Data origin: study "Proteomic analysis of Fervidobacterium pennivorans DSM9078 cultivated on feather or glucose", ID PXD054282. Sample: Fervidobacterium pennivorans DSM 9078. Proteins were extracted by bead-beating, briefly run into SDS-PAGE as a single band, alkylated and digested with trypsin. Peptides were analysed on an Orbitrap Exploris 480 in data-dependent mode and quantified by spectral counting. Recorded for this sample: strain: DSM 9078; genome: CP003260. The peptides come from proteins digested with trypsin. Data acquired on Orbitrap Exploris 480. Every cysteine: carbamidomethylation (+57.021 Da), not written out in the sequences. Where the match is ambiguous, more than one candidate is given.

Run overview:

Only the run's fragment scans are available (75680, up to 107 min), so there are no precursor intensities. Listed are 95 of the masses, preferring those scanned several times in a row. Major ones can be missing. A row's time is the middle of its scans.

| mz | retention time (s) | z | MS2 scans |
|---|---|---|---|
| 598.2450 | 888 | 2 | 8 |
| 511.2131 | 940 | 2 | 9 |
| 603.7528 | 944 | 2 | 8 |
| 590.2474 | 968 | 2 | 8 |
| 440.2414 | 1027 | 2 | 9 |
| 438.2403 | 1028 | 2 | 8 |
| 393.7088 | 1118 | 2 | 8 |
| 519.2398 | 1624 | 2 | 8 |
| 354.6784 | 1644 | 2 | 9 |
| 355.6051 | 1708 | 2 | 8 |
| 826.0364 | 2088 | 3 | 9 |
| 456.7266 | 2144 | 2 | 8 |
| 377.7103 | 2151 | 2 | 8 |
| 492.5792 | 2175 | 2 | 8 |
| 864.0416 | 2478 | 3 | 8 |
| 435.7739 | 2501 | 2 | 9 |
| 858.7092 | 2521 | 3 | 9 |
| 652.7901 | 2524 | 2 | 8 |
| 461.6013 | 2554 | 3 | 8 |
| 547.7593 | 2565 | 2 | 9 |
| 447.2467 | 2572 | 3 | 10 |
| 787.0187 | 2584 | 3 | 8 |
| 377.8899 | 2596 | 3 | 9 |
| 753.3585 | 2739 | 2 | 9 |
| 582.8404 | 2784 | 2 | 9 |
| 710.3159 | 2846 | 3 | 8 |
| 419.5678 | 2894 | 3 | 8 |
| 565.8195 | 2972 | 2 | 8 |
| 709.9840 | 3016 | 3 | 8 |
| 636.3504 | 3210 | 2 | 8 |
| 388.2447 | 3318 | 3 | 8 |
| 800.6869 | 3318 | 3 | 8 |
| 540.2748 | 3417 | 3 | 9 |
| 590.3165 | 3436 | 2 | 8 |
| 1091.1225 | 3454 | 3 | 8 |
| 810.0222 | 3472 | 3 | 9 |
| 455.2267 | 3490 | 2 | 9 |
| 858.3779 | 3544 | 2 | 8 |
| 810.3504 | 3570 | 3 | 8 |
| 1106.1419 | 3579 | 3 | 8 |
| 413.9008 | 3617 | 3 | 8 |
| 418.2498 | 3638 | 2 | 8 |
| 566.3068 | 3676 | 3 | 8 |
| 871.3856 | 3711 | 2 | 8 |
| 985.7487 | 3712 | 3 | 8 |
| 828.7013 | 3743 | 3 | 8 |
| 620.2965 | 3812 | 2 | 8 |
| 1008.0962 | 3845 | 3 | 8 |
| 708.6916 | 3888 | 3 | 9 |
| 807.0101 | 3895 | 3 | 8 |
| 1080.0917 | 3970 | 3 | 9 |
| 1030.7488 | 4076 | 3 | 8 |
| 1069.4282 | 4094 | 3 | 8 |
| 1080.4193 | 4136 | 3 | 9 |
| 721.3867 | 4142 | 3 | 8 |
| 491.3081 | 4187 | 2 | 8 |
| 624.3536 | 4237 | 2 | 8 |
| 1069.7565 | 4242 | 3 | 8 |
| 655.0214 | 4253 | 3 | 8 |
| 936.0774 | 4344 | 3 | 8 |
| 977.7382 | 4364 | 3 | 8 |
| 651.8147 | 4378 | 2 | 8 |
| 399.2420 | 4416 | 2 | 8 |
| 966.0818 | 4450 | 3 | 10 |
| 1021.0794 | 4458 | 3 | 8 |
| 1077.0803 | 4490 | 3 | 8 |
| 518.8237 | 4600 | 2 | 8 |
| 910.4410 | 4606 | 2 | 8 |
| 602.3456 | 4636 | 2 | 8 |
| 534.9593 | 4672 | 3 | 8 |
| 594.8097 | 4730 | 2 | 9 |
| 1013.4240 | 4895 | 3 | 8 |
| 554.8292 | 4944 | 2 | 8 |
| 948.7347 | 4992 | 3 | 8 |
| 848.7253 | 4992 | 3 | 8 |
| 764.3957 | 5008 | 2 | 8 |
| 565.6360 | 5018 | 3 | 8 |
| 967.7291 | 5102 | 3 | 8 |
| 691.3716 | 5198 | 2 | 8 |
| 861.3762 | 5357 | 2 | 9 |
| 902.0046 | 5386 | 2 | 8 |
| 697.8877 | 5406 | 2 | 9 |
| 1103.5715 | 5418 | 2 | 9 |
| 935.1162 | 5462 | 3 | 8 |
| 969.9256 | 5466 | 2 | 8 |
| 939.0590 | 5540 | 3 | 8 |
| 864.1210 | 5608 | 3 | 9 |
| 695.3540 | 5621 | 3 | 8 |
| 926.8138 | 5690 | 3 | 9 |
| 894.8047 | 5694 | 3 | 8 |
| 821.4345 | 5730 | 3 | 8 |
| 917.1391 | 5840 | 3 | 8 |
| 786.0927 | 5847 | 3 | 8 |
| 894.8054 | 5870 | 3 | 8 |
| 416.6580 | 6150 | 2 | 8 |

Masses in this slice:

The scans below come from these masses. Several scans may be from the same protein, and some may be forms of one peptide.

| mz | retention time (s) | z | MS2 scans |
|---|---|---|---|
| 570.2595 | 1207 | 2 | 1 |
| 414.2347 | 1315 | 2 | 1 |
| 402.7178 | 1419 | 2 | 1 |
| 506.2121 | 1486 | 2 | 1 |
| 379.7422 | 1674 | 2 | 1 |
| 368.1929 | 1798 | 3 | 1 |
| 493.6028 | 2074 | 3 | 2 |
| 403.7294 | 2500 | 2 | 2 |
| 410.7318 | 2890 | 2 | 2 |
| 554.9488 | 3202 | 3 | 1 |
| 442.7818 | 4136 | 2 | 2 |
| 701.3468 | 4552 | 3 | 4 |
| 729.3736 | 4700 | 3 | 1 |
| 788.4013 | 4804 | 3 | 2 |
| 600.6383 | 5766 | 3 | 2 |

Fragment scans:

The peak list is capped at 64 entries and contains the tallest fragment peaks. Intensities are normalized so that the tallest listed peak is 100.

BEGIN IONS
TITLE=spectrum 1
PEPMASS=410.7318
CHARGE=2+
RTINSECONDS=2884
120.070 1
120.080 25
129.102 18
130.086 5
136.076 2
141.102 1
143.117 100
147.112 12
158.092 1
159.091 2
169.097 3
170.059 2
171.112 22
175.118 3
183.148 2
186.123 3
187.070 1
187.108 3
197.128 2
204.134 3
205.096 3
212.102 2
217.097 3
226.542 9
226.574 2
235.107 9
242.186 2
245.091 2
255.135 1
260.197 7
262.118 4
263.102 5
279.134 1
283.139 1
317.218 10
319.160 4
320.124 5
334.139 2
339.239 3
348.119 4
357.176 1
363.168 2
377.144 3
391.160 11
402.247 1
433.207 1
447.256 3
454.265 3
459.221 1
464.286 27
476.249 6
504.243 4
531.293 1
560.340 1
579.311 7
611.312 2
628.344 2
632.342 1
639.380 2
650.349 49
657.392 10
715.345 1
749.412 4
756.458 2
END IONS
Peak identities:
- 147.11: y1+ +K
- 260.20: y2+ +L
- 317.22: y3+ +G
- 464.29: y4+ +F
- 579.31: y5+ +D
- 650.35: y6+ +A
- 749.41: y7+ +V
- 171.11: b2+ +AV
- 357.18: b4+ +AD
- 504.24: b5+ +F
- 129.10: y1-H2O+
- 130.09: y1-NH3+
- 242.19: y2-H2O+
- 447.26: y4-NH3+
- 632.34: y6-H2O+
- 143.12: a2+
- 476.25: a5+
- 187.07: internal AD
- 205.10: internal FG
- 235.11: internal DF-CO
- 263.10: internal DF
- 320.12: internal DFG
- 334.14: internal ADF
- 391.16: internal ADFG
- 433.21: internal VADF
- 120.08: immonium F
Best match: AVADFGLK
Posterior probability: 99%
Not ruled out: -
From: Cytosine deaminase-like metal-dependent hydrolase (Ferpe_0759, H9UBI4)
Apparently also in the isolation window: VDFNVPLKDGK, charge 3, m/z 411.23; its peaks: y2+ 204.13, y3+ 319.16, y5+ 560.34, y6+ 657.39, y7+ 756.46

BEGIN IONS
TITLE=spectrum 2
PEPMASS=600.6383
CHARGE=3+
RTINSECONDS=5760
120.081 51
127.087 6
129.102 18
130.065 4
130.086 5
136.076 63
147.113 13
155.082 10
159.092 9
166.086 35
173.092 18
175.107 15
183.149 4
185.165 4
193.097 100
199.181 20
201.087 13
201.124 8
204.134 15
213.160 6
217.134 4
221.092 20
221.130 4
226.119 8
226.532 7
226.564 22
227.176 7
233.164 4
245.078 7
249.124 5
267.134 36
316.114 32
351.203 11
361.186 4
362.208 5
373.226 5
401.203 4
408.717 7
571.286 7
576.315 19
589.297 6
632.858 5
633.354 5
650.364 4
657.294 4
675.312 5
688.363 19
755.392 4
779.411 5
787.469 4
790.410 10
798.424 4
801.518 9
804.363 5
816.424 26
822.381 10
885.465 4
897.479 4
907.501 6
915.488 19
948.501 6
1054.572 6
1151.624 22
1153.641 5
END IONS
Peak identities:
- 147.11: y1+ +K
- 204.13: y2+ +G
- 351.20: y3+ +F
- 650.36: y5+ +WL
- 779.41: y6+ +E
- 907.50: y7+ +K
- 1054.57: y8+ +F
- 1151.62: y9+ +P
- 576.32: y9++
- 632.86: y10++ +L
- 790.41: y13++ +AED
- 221.09: b2+ +GY
- 129.10: y1-H2O+
- 130.09: y1-NH3+
- 193.10: a2+
- 173.09: internal AE-CO
- 201.09: internal AE
- 245.08: internal ED
- 316.11: internal AED
- 373.23: internal PFK
- 120.08: immonium F
- 136.08: immonium Y
- 159.09: immonium W
- 633.35: y10++ isotope
Best match: GYAEDLPFKEWLFGK
Posterior probability: 99%
Not ruled out: -
From: Cytosine deaminase-like metal-dependent hydrolase (Ferpe_0759, H9UBI4)

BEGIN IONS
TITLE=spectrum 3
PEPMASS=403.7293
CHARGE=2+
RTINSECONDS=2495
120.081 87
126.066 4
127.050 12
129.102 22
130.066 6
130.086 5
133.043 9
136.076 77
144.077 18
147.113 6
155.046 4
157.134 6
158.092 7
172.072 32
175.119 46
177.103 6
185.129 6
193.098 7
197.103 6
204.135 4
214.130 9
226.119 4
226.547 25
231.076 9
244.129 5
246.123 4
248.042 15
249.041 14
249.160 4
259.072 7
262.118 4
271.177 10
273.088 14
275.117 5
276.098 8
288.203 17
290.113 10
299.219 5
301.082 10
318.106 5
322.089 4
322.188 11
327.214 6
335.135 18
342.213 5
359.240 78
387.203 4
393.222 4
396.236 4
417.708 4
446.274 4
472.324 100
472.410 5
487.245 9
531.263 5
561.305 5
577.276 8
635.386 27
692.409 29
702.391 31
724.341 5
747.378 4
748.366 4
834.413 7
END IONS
Peak identities:
- 175.12: y1+ +R
- 288.20: y2+ +L
- 359.24: y3+ +A
- 472.32: y4+ +L
- 635.39: y5+ +Y
- 692.41: y6+ +G
- 172.07: b2+ +NG
- 335.14: b3+ +Y
- 158.09: y1-NH3+
- 271.18: y2-NH3+
- 342.21: y3-NH3+
- 155.05: b2-NH3+
- 318.11: b3-NH3+
- 144.08: a2+
- 157.13: internal LA-CO
- 185.13: internal LA
- 136.08: immonium Y
Best match: NGYLALR
Posterior probability: 99%
Not ruled out: -
From: Cytosine deaminase-like metal-dependent hydrolase (Ferpe_0759, H9UBI4)

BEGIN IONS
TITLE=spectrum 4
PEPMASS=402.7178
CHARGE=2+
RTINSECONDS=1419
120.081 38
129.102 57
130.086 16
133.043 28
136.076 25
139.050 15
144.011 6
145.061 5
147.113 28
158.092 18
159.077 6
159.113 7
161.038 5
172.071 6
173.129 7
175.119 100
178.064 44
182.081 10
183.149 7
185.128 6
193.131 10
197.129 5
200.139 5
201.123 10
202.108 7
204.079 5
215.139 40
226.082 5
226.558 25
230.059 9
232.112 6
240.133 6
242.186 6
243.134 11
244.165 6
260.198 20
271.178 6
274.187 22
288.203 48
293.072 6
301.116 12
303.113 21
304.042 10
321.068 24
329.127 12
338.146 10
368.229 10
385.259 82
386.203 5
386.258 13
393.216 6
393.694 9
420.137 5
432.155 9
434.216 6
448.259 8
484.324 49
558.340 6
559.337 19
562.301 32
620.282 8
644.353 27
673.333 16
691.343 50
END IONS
Peak identities:
- 147.11: y1+ +K
- 260.20: y2+ +I
- 448.26: y4+ +GM
- 562.30: y5+ +N
- 691.34: y6+ +E
- 243.13: b2+ +IE
- 129.10: y1-H2O+
- 130.09: y1-NH3+
- 242.19: y2-H2O+
- 673.33: y6-H2O+
- 215.14: a2+
Best match: IENGMIK
Posterior probability: 99%
Not ruled out: -
From: Cytosine deaminase-like metal-dependent hydrolase (Ferpe_0759, H9UBI4)

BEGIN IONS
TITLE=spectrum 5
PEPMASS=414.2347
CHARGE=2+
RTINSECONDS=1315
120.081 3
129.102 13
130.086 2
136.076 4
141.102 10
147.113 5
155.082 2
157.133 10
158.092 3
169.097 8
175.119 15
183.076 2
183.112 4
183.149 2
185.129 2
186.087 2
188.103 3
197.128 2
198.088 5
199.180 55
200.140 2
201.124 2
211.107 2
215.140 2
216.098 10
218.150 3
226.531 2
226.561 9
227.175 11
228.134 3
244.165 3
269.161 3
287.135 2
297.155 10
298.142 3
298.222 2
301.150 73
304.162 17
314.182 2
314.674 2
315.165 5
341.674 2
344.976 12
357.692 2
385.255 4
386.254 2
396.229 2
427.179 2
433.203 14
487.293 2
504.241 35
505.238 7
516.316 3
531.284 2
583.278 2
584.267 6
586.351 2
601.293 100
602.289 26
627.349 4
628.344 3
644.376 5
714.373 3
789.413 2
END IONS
Peak identities:
- 175.12: y1+ +R
- 304.16: y2+ +E
- 433.20: y3+ +E
- 504.24: y4+ +A
- 601.29: y5+ +P
- 301.15: y5++
- 714.37: y6+ +L
- 357.69: y6++
- 227.18: b2+ +IL
- 158.09: y1-NH3+
- 287.14: y2-NH3+
- 583.28: y5-H2O+
- 584.27: y5-NH3+
- 199.18: a2+
- 141.10: internal PA-CO
- 169.10: internal PA
- 427.18: internal PAEE
Best match: ILPAEER
Posterior probability: 99%
Not ruled out: -
From: Cytosine deaminase-like metal-dependent hydrolase (Ferpe_0759, H9UBI4)

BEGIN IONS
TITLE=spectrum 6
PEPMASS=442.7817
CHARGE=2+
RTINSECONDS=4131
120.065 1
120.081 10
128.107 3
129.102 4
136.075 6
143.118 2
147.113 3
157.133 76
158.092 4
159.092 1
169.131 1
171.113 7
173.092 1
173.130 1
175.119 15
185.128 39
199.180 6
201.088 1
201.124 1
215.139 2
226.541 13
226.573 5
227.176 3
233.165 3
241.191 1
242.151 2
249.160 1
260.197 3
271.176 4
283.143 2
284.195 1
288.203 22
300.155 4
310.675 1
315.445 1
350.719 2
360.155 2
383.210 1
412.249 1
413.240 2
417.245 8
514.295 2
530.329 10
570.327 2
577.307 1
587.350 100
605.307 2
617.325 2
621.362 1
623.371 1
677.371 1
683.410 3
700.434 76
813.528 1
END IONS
Peak identities:
- 175.12: y1+ +R
- 288.20: y2+ +L
- 417.25: y3+ +E
- 530.33: y4+ +L
- 587.35: y5+ +G
- 700.43: y6+ +I
- 350.72: y6++
- 185.13: b2+ +AL
- 158.09: y1-NH3+
- 271.18: y2-NH3+
- 570.33: y5-NH3+
- 683.41: y6-NH3+
- 157.13: a2+
- 143.12: internal IG-CO
- 171.11: internal IG
- 199.18: internal LI-CO
- 227.18: internal LI
- 284.20: internal LIG
- 300.16: internal GLE
- 413.24: internal IGLE
Best match: ALIGLELR
Posterior probability: 98%
Not ruled out: -
From: Cytosine deaminase-like metal-dependent hydrolase (Ferpe_0759, H9UBI4)

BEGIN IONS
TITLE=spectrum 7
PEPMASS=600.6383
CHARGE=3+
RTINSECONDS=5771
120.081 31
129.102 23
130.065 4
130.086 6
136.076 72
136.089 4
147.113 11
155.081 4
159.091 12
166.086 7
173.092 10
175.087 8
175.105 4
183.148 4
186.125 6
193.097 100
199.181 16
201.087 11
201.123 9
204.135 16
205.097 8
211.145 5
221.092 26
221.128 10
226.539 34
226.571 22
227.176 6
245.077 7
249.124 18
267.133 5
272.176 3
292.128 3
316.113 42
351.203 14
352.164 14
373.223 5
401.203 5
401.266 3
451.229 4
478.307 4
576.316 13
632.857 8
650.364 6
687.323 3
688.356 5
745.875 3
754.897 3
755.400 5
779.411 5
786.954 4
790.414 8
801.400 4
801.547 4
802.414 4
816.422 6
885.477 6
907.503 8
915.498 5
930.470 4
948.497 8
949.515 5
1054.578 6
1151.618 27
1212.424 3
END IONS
Same precursor as scan 2 and at about the same time. Shared peaks include that scan's y5+, y6+, y7+, y8+, y9+, y9++, y10++ and y13++.
Peak identities:
- 147.11: y1+ +K
- 204.14: y2+ +G
- 351.20: y3+ +F
- 650.36: y5+ +WL
- 779.41: y6+ +E
- 907.50: y7+ +K
- 1054.58: y8+ +F
- 1151.62: y9+ +P
- 576.32: y9++
- 632.86: y10++ +L
- 754.90: y12++ +ED
- 790.41: y13++ +A
- 221.09: b2+ +GY
- 292.13: b3+ +A
- 129.10: y1-H2O+
- 130.09: y1-NH3+
- 186.13: y2-H2O+
- 193.10: a2+
- 173.09: internal AE-CO
- 183.15: internal LP-CO
- 201.09: internal AE
- 205.10: internal FG
- 211.15: internal LP
- 245.08: internal ED
- 316.11: internal AED
- 373.22: internal PFK
- 120.08: immonium F
- 136.08: immonium Y
- 159.09: immonium W
- 755.40: y12++ isotope
Best match: GYAEDLPFKEWLFGK
Posterior probability: 99%
Not ruled out: -
From: Cytosine deaminase-like metal-dependent hydrolase (Ferpe_0759, H9UBI4)

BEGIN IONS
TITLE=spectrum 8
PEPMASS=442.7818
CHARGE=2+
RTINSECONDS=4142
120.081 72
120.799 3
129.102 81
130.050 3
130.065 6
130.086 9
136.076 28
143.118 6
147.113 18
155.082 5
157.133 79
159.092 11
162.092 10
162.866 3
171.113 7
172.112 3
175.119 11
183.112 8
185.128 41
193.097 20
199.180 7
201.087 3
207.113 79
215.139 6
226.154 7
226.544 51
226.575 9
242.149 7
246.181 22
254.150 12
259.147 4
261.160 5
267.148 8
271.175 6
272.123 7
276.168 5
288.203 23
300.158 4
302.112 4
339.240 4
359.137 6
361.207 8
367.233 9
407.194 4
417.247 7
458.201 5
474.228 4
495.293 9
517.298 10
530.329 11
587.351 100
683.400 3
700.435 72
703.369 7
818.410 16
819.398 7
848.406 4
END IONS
Same precursor as scan 6 and at about the same time. Recurring here: scan 6's b2+, y1+, y2+, y3+, y4+, y5+ and y6+.
Peak identities:
- 175.12: y1+ +R
- 288.20: y2+ +L
- 417.25: y3+ +E
- 530.33: y4+ +L
- 587.35: y5+ +G
- 700.44: y6+ +I
- 185.13: b2+ +AL
- 271.18: y2-NH3+
- 157.13: a2+
- 300.16: internal GLE
Best match: ALIGLELR
Posterior probability: 95%
Not ruled out: -
From: Cytosine deaminase-like metal-dependent hydrolase (Ferpe_0759, H9UBI4)

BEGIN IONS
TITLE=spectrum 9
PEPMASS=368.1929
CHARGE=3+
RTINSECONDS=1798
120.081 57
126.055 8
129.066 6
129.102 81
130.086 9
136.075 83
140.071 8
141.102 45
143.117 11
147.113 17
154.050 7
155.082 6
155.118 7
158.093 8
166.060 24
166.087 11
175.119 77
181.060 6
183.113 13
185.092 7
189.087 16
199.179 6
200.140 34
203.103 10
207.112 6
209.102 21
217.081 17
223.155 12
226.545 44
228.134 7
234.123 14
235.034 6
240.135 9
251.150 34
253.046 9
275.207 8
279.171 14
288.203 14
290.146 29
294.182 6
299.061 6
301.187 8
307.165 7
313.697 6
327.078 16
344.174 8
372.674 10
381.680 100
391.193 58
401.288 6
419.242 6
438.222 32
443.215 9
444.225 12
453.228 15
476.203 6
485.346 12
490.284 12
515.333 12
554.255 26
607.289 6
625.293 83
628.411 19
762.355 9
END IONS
Peak identities:
- 175.12: y1+ +R
- 290.15: y2+ +D
- 391.19: y3+ +T
- 554.26: y4+ +Y
- 625.29: y5+ +A
- 762.36: y6+ +H
- 381.68: y6++
- 438.22: y7++ +I
- 228.13: b2+ +NL
- 158.09: y1-NH3+
- 607.29: y5-H2O+
- 372.67: y6-H2O++
- 200.14: a2+
- 189.09: internal TD-CO
- 209.10: internal HA
- 217.08: internal TD
- 223.16: internal IH-CO
- 251.15: internal IH
- 136.08: immonium Y
Best match: NLIHAYTDR
Posterior probability: 99%
Not ruled out: -
From: Cytosine deaminase-like metal-dependent hydrolase (Ferpe_0759, H9UBI4)

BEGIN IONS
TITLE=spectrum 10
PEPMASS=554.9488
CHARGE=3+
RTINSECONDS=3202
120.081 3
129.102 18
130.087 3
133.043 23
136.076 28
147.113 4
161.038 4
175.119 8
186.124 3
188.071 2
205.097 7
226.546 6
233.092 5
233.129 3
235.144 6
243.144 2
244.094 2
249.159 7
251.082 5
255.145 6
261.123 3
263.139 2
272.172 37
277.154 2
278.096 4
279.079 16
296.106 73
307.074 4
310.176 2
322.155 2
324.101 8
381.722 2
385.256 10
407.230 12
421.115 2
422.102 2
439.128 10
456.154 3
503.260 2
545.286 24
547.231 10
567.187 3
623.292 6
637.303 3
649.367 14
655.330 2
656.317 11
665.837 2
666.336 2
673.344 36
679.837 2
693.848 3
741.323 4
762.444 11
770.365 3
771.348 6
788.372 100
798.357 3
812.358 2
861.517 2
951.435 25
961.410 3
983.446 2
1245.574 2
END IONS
Peak identities:
- 147.11: y1+ +K
- 741.32: y6+
- 812.36: y7+ +A
- 637.30: y12++
- 693.85: y13++ +I
- 277.15: b2+ +IY
- 129.10: y1-H2O+
- 130.09: y1-NH3+
- 249.16: a2+
- 133.04: immonium C(cam)
- 136.08: immonium Y
Best match: IYIGLGPHAPYSCSK
Posterior probability: 90%
Not ruled out: -
From: Cytosine deaminase-like metal-dependent hydrolase (Ferpe_0759, H9UBI4)

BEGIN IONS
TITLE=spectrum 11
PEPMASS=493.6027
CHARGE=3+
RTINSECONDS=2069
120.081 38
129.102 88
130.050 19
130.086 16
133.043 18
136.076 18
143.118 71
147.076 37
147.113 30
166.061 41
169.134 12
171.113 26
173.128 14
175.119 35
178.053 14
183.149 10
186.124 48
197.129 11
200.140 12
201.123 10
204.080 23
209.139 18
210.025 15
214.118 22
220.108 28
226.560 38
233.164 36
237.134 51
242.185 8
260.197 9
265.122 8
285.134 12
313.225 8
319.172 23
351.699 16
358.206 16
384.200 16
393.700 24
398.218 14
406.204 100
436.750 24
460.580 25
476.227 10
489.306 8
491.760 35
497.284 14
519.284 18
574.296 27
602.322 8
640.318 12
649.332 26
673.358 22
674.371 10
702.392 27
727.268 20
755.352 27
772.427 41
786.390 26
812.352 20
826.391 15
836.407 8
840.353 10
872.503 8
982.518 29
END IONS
Peak identities:
- 147.11: y1+ +K
- 260.20: y2+ +L
- 489.31: y4+ +TQ
- 649.33: y5+ +C
- 786.39: y6+ +H
- 393.70: y6++
- 982.52: y8+ +PV
- 491.76: y8++
- 460.58: y11+++ +HFI
- 237.13: b2+ +VH
- 384.20: b3+ +F
- 497.28: b4+ +I
- 129.10: y1-H2O+
- 130.09: y1-NH3+
- 242.19: y2-H2O+
- 209.14: a2+
- 398.22: internal HFI
- 120.08: immonium F
- 133.04: immonium C(cam)
Best match: VHFIPVHCTQLK
Posterior probability: 99%
Not ruled out: -
From: Cytosine deaminase-like metal-dependent hydrolase (Ferpe_0759, H9UBI4)

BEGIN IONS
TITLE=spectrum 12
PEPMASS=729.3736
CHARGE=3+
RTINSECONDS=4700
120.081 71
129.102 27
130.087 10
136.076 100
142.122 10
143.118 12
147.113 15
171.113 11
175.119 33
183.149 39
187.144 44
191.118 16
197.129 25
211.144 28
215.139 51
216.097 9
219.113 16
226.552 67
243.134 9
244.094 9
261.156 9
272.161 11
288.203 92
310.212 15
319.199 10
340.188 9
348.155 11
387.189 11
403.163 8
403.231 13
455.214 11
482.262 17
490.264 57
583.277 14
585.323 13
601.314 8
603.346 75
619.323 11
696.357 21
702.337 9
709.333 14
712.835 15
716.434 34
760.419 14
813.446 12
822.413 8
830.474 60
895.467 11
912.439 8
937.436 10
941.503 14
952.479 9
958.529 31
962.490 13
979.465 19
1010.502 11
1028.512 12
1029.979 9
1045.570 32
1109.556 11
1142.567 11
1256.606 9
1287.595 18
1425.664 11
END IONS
Peak identities:
- 175.12: y1+ +R
- 288.20: y2+ +L
- 403.23: y3+ +D
- 490.26: y4+ +S
- 603.35: y5+ +L
- 716.43: y6+ +L
- 830.47: y7+ +N
- 958.53: y8+ +Q
- 1045.57: y9+ +S
- 215.14: b2+ +IT
- 601.31: b6+
- 813.45: y7-NH3+
- 941.50: y8-NH3+
- 1142.57: y10-NH3+
- 1256.61: y11-NH3+
- 1028.51: y20-NH3++
- 197.13: b2-H2O+
- 310.21: b3-H2O+
- 895.47: b10-H2O+
- 187.14: a2+
- 143.12: internal IG-CO
- 171.11: internal IG
- 216.10: internal SQ
- 272.16: internal TIG
- 387.19: internal IGTD
Best match: ITIGTDGPASNNSQNLLSDLR
Posterior probability: 99%
Not ruled out: -
From: Cytosine deaminase-like metal-dependent hydrolase (Ferpe_0759, H9UBI4)

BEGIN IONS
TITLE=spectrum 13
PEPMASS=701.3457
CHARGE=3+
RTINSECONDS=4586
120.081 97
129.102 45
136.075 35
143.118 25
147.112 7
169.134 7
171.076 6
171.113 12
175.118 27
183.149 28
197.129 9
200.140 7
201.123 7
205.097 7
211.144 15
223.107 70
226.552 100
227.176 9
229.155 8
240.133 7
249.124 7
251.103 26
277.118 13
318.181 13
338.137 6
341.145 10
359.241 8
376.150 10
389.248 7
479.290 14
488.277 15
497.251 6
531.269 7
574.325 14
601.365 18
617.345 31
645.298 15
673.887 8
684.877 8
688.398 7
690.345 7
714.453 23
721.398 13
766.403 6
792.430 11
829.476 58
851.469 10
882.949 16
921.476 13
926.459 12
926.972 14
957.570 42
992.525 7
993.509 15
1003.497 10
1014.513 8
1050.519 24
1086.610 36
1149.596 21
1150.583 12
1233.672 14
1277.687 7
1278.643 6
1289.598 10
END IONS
Peak identities:
- 175.12: y1+ +R
- 389.25: y3+ +IT
- 574.33: y5+ +NA
- 721.40: y6+ +F
- 792.43: y7+ +A
- 921.48: y8+ +E
- 1050.52: y9+ +E
- 1149.60: y10+ +V
- 1277.69: y11+ +K
- 882.95: y15++
- 926.46: y16++ +S
- 251.10: b2+ +SY
- 338.14: b3+ +S
- 223.11: a2+
- 341.15: internal PEN
- 120.08: immonium F
- 136.08: immonium Y
Best match: SYSPENFKVEEAFNAITR
Posterior probability: 99%
Not ruled out: -
From: Cytosine deaminase-like metal-dependent hydrolase (Ferpe_0759, H9UBI4)

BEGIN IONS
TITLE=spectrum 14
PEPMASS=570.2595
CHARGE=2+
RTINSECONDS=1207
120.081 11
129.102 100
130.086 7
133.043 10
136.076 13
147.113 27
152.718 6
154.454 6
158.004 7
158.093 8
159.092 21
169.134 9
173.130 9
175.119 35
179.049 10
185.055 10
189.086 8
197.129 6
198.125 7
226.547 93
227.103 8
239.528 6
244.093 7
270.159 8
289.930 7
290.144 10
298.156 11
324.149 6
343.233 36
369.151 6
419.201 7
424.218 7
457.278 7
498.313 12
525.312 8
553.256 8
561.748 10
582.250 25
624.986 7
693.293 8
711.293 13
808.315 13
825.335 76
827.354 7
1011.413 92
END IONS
Peak identities:
- 175.12: y1+ +R
- 290.14: y2+ +D
- 582.25: y4+ +YE
- 711.29: y5+ +E
- 825.34: y6+ +N
- 1011.41: y7+ +W
- 158.09: y1-NH3+
- 808.32: y6-NH3+
- 298.16: b2-NH3+
- 561.75: p-NH3++
- 244.09: internal NE
- 136.08: immonium Y
- 159.09: immonium W
Best match: KWNEYEDR
Posterior probability: 99%
Not ruled out: -
From: Cytosine deaminase-like metal-dependent hydrolase (Ferpe_0759, H9UBI4)

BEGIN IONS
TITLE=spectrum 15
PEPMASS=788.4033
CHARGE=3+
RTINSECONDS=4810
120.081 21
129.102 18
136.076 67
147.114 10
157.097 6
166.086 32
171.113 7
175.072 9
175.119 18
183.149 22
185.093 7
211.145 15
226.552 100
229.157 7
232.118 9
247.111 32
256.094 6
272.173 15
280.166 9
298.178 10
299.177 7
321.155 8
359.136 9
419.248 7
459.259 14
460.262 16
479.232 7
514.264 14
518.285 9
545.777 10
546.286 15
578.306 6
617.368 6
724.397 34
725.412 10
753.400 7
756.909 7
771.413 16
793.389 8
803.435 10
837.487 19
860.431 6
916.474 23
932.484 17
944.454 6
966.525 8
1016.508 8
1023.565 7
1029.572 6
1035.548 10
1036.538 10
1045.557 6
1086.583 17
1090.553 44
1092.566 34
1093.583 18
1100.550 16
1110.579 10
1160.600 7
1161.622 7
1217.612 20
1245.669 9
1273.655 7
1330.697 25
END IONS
Peak identities:
- 147.11: y1+ +K
- 479.23: y4+ +SNM
- 578.31: y5+ +V
- 793.39: y7+ +NT
- 1090.55: y10+ +PSI
- 545.78: y10++
- 514.26: b4+
- 724.40: b6+ +PL
- 837.49: b7+ +L
- 419.25: b7++
- 966.53: b8+ +E
- 1023.57: b9+ +G
- 1110.58: b10+ +S
- 1273.66: b11+ +Y
- 129.10: y1-H2O+
- 916.47: y17-H2O++
- 1092.57: b10-H2O+
- 1100.55: b20-NH3++
- 280.17: internal PSI-H2O
- 298.18: internal PSI
- 136.08: immonium Y
Best match: REDIPLLEGSYPSINTVSNMK
Posterior probability: 99%
Not ruled out: -
From: Cytosine deaminase-like metal-dependent hydrolase (Ferpe_0759, H9UBI4)

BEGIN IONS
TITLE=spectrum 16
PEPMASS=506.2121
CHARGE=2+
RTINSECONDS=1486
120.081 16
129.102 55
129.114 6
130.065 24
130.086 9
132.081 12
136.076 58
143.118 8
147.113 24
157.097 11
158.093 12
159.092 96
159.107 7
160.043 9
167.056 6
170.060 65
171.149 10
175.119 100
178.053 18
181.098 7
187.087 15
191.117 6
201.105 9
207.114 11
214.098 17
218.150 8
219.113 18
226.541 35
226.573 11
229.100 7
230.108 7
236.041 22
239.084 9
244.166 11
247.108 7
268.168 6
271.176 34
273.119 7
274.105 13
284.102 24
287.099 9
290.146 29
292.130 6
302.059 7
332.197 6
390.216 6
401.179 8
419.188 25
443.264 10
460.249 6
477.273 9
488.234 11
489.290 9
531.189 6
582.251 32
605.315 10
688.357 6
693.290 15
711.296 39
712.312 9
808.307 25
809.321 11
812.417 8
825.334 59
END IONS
Against scan 14, this peptide measures about 128.09 Da lighter. Shared peaks include scan 14's y1+, y2+, y4+, y5+ and y6+.
Peak identities:
- 175.12: y1+ +R
- 290.15: y2+ +D
- 419.19: y3+ +E
- 582.25: y4+ +Y
- 711.30: y5+ +E
- 825.33: y6+ +N
- 158.09: y1-NH3+
- 273.12: y2-NH3+
- 401.18: y3-H2O+
- 693.29: y5-H2O+
- 808.31: y6-NH3+
- 284.10: b2-NH3+
- 129.11: immonium R
- 136.08: immonium Y
- 159.09: immonium W
Best match: WNEYEDR
Posterior probability: 99%
Not ruled out: -
From: Cytosine deaminase-like metal-dependent hydrolase (Ferpe_0759, H9UBI4)

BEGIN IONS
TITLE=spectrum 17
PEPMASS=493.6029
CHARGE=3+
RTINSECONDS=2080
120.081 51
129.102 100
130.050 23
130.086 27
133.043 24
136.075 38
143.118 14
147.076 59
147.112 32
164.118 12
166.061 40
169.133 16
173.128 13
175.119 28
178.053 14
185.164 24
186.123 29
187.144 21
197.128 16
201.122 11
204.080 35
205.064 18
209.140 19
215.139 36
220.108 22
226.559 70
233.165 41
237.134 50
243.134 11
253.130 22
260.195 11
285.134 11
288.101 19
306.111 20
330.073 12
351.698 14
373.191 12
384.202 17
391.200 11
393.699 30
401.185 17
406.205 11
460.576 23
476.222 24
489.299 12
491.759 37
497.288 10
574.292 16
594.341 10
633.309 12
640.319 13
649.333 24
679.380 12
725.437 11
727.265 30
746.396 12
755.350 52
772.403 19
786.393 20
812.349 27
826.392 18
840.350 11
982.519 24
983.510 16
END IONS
Same precursor as scan 11 and at about the same time. Recurring here: scan 11's y2+, y4+, y5+, y6+, y6++, y8+, y8++ and y11+++.
Peak identities:
- 147.11: y1+ +K
- 260.20: y2+ +L
- 489.30: y4+ +TQ
- 649.33: y5+ +C
- 786.39: y6+ +H
- 393.70: y6++
- 982.52: y8+ +PV
- 491.76: y8++
- 460.58: y11+++ +HFI
- 237.13: b2+ +VH
- 384.20: b3+ +F
- 497.29: b4+ +I
- 594.34: b5+ +P
- 129.10: y1-H2O+
- 130.09: y1-NH3+
- 209.14: a2+
- 120.08: immonium F
- 133.04: immonium C(cam)
Best match: VHFIPVHCTQLK
Posterior probability: 99%
Not ruled out: -
From: Cytosine deaminase-like metal-dependent hydrolase (Ferpe_0759, H9UBI4)

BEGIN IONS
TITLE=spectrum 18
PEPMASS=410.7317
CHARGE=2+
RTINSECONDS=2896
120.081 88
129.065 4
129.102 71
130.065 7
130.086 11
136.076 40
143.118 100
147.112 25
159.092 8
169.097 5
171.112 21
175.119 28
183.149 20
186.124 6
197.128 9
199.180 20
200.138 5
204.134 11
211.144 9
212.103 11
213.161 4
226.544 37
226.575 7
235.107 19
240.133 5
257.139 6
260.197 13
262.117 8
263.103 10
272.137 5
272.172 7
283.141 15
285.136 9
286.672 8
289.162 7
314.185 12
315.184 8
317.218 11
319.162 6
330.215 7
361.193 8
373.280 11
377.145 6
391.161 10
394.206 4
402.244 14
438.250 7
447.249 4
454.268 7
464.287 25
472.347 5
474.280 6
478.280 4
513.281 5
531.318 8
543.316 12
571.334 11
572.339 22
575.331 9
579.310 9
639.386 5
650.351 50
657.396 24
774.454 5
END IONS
Same precursor as scan 1 and at about the same time. Shared peaks include that scan's b2+, y1+, y2+, y3+, y4+, y5+ and y6+.
Peak identities:
- 147.11: y1+ +K
- 260.20: y2+ +L
- 317.22: y3+ +G
- 464.29: y4+ +F
- 579.31: y5+ +D
- 650.35: y6+ +A
- 171.11: b2+ +AV
- 129.10: y1-H2O+
- 130.09: y1-NH3+
- 143.12: a2+
- 391.16: internal ADFG
- 120.08: immonium F
Best match: AVADFGLK
Posterior probability: 99%
Not ruled out: -
From: Cytosine deaminase-like metal-dependent hydrolase (Ferpe_0759, H9UBI4)

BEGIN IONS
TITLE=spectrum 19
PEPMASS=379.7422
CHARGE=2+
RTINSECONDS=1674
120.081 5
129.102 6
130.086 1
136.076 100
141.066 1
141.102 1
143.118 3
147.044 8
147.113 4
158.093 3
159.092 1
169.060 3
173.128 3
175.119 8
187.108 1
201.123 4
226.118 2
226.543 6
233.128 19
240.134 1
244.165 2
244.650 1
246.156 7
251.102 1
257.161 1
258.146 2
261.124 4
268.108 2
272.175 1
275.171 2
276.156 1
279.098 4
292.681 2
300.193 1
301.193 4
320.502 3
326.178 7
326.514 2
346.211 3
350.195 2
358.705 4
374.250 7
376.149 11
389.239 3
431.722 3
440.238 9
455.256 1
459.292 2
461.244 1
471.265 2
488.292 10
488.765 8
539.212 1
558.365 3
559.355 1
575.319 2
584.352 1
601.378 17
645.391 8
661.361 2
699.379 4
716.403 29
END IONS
Peak identities:
- 147.11: y1+ +K
- 275.17: y2+ +Q
- 346.21: y3+ +A
- 459.29: y4+ +L
- 558.37: y5+ +V
- 645.39: y6+ +S
- 201.12: b2+ +IS
- 300.19: b3+ +V
- 129.10: y1-H2O+
- 130.09: y1-NH3+
- 257.16: y2-H2O+
- 258.15: y2-NH3+
- 173.13: a2+
Best match: ISVLAQK
Posterior probability: 90%
Not ruled out: -
From: Cytosine deaminase-like metal-dependent hydrolase (Ferpe_0759, H9UBI4)
Apparently also in the isolation window: YPYDLNKAR, charge 3, m/z 380.53; its peaks: y1+ 175.12, y2+ 246.16, b2+ 261.12, y3+ 374.25, y4+ 488.29, b4+ 539.21, y5+ 601.38, y6+ 716.40

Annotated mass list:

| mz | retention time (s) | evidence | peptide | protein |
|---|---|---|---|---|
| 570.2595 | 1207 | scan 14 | KWNEYEDR | Cytosine deaminase-like metal-dependent hydrolase (H9UBI4) |
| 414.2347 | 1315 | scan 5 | ILPAEER | Cytosine deaminase-like metal-dependent hydrolase (H9UBI4) |
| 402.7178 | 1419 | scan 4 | IENGMIK | Cytosine deaminase-like metal-dependent hydrolase (H9UBI4) |
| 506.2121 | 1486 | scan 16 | WNEYEDR | Cytosine deaminase-like metal-dependent hydrolase (H9UBI4) |
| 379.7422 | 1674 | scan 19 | ISVLAQK | Cytosine deaminase-like metal-dependent hydrolase (H9UBI4) |
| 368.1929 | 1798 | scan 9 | NLIHAYTDR | Cytosine deaminase-like metal-dependent hydrolase (H9UBI4) |
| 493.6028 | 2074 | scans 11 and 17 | VHFIPVHCTQLK | Cytosine deaminase-like metal-dependent hydrolase (H9UBI4) |
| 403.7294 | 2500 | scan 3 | NGYLALR | Cytosine deaminase-like metal-dependent hydrolase (H9UBI4) |
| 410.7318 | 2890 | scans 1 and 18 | AVADFGLK | Cytosine deaminase-like metal-dependent hydrolase (H9UBI4) |
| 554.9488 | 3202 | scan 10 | IYIGLGPHAPYSCSK | Cytosine deaminase-like metal-dependent hydrolase (H9UBI4) |
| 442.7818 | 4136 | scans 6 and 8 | ALIGLELR | Cytosine deaminase-like metal-dependent hydrolase (H9UBI4) |
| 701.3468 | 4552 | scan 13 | SYSPENFKVEEAFNAITR | Cytosine deaminase-like metal-dependent hydrolase (H9UBI4) |
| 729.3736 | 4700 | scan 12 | ITIGTDGPASNNSQNLLSDLR | Cytosine deaminase-like metal-dependent hydrolase (H9UBI4) |
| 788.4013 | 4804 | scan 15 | REDIPLLEGSYPSINTVSNMK | Cytosine deaminase-like metal-dependent hydrolase (H9UBI4) |
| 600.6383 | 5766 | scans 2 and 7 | GYAEDLPFKEWLFGK | Cytosine deaminase-like metal-dependent hydrolase (H9UBI4) |

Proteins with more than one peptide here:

- Scans 1, 2, 3, 4, 5, 6, 7, 8, 9, 10, 11, 12, 13, 14, 15, 16, 17, 18 and 19: 15 peptides of Cytosine deaminase-like metal-dependent hydrolase (Ferpe_0759, H9UBI4). These scans cover residues 8-15, 21-27, 67-88, 126-133, 160-182, 226-258, 276-328 and 361-369 of its 410 residues.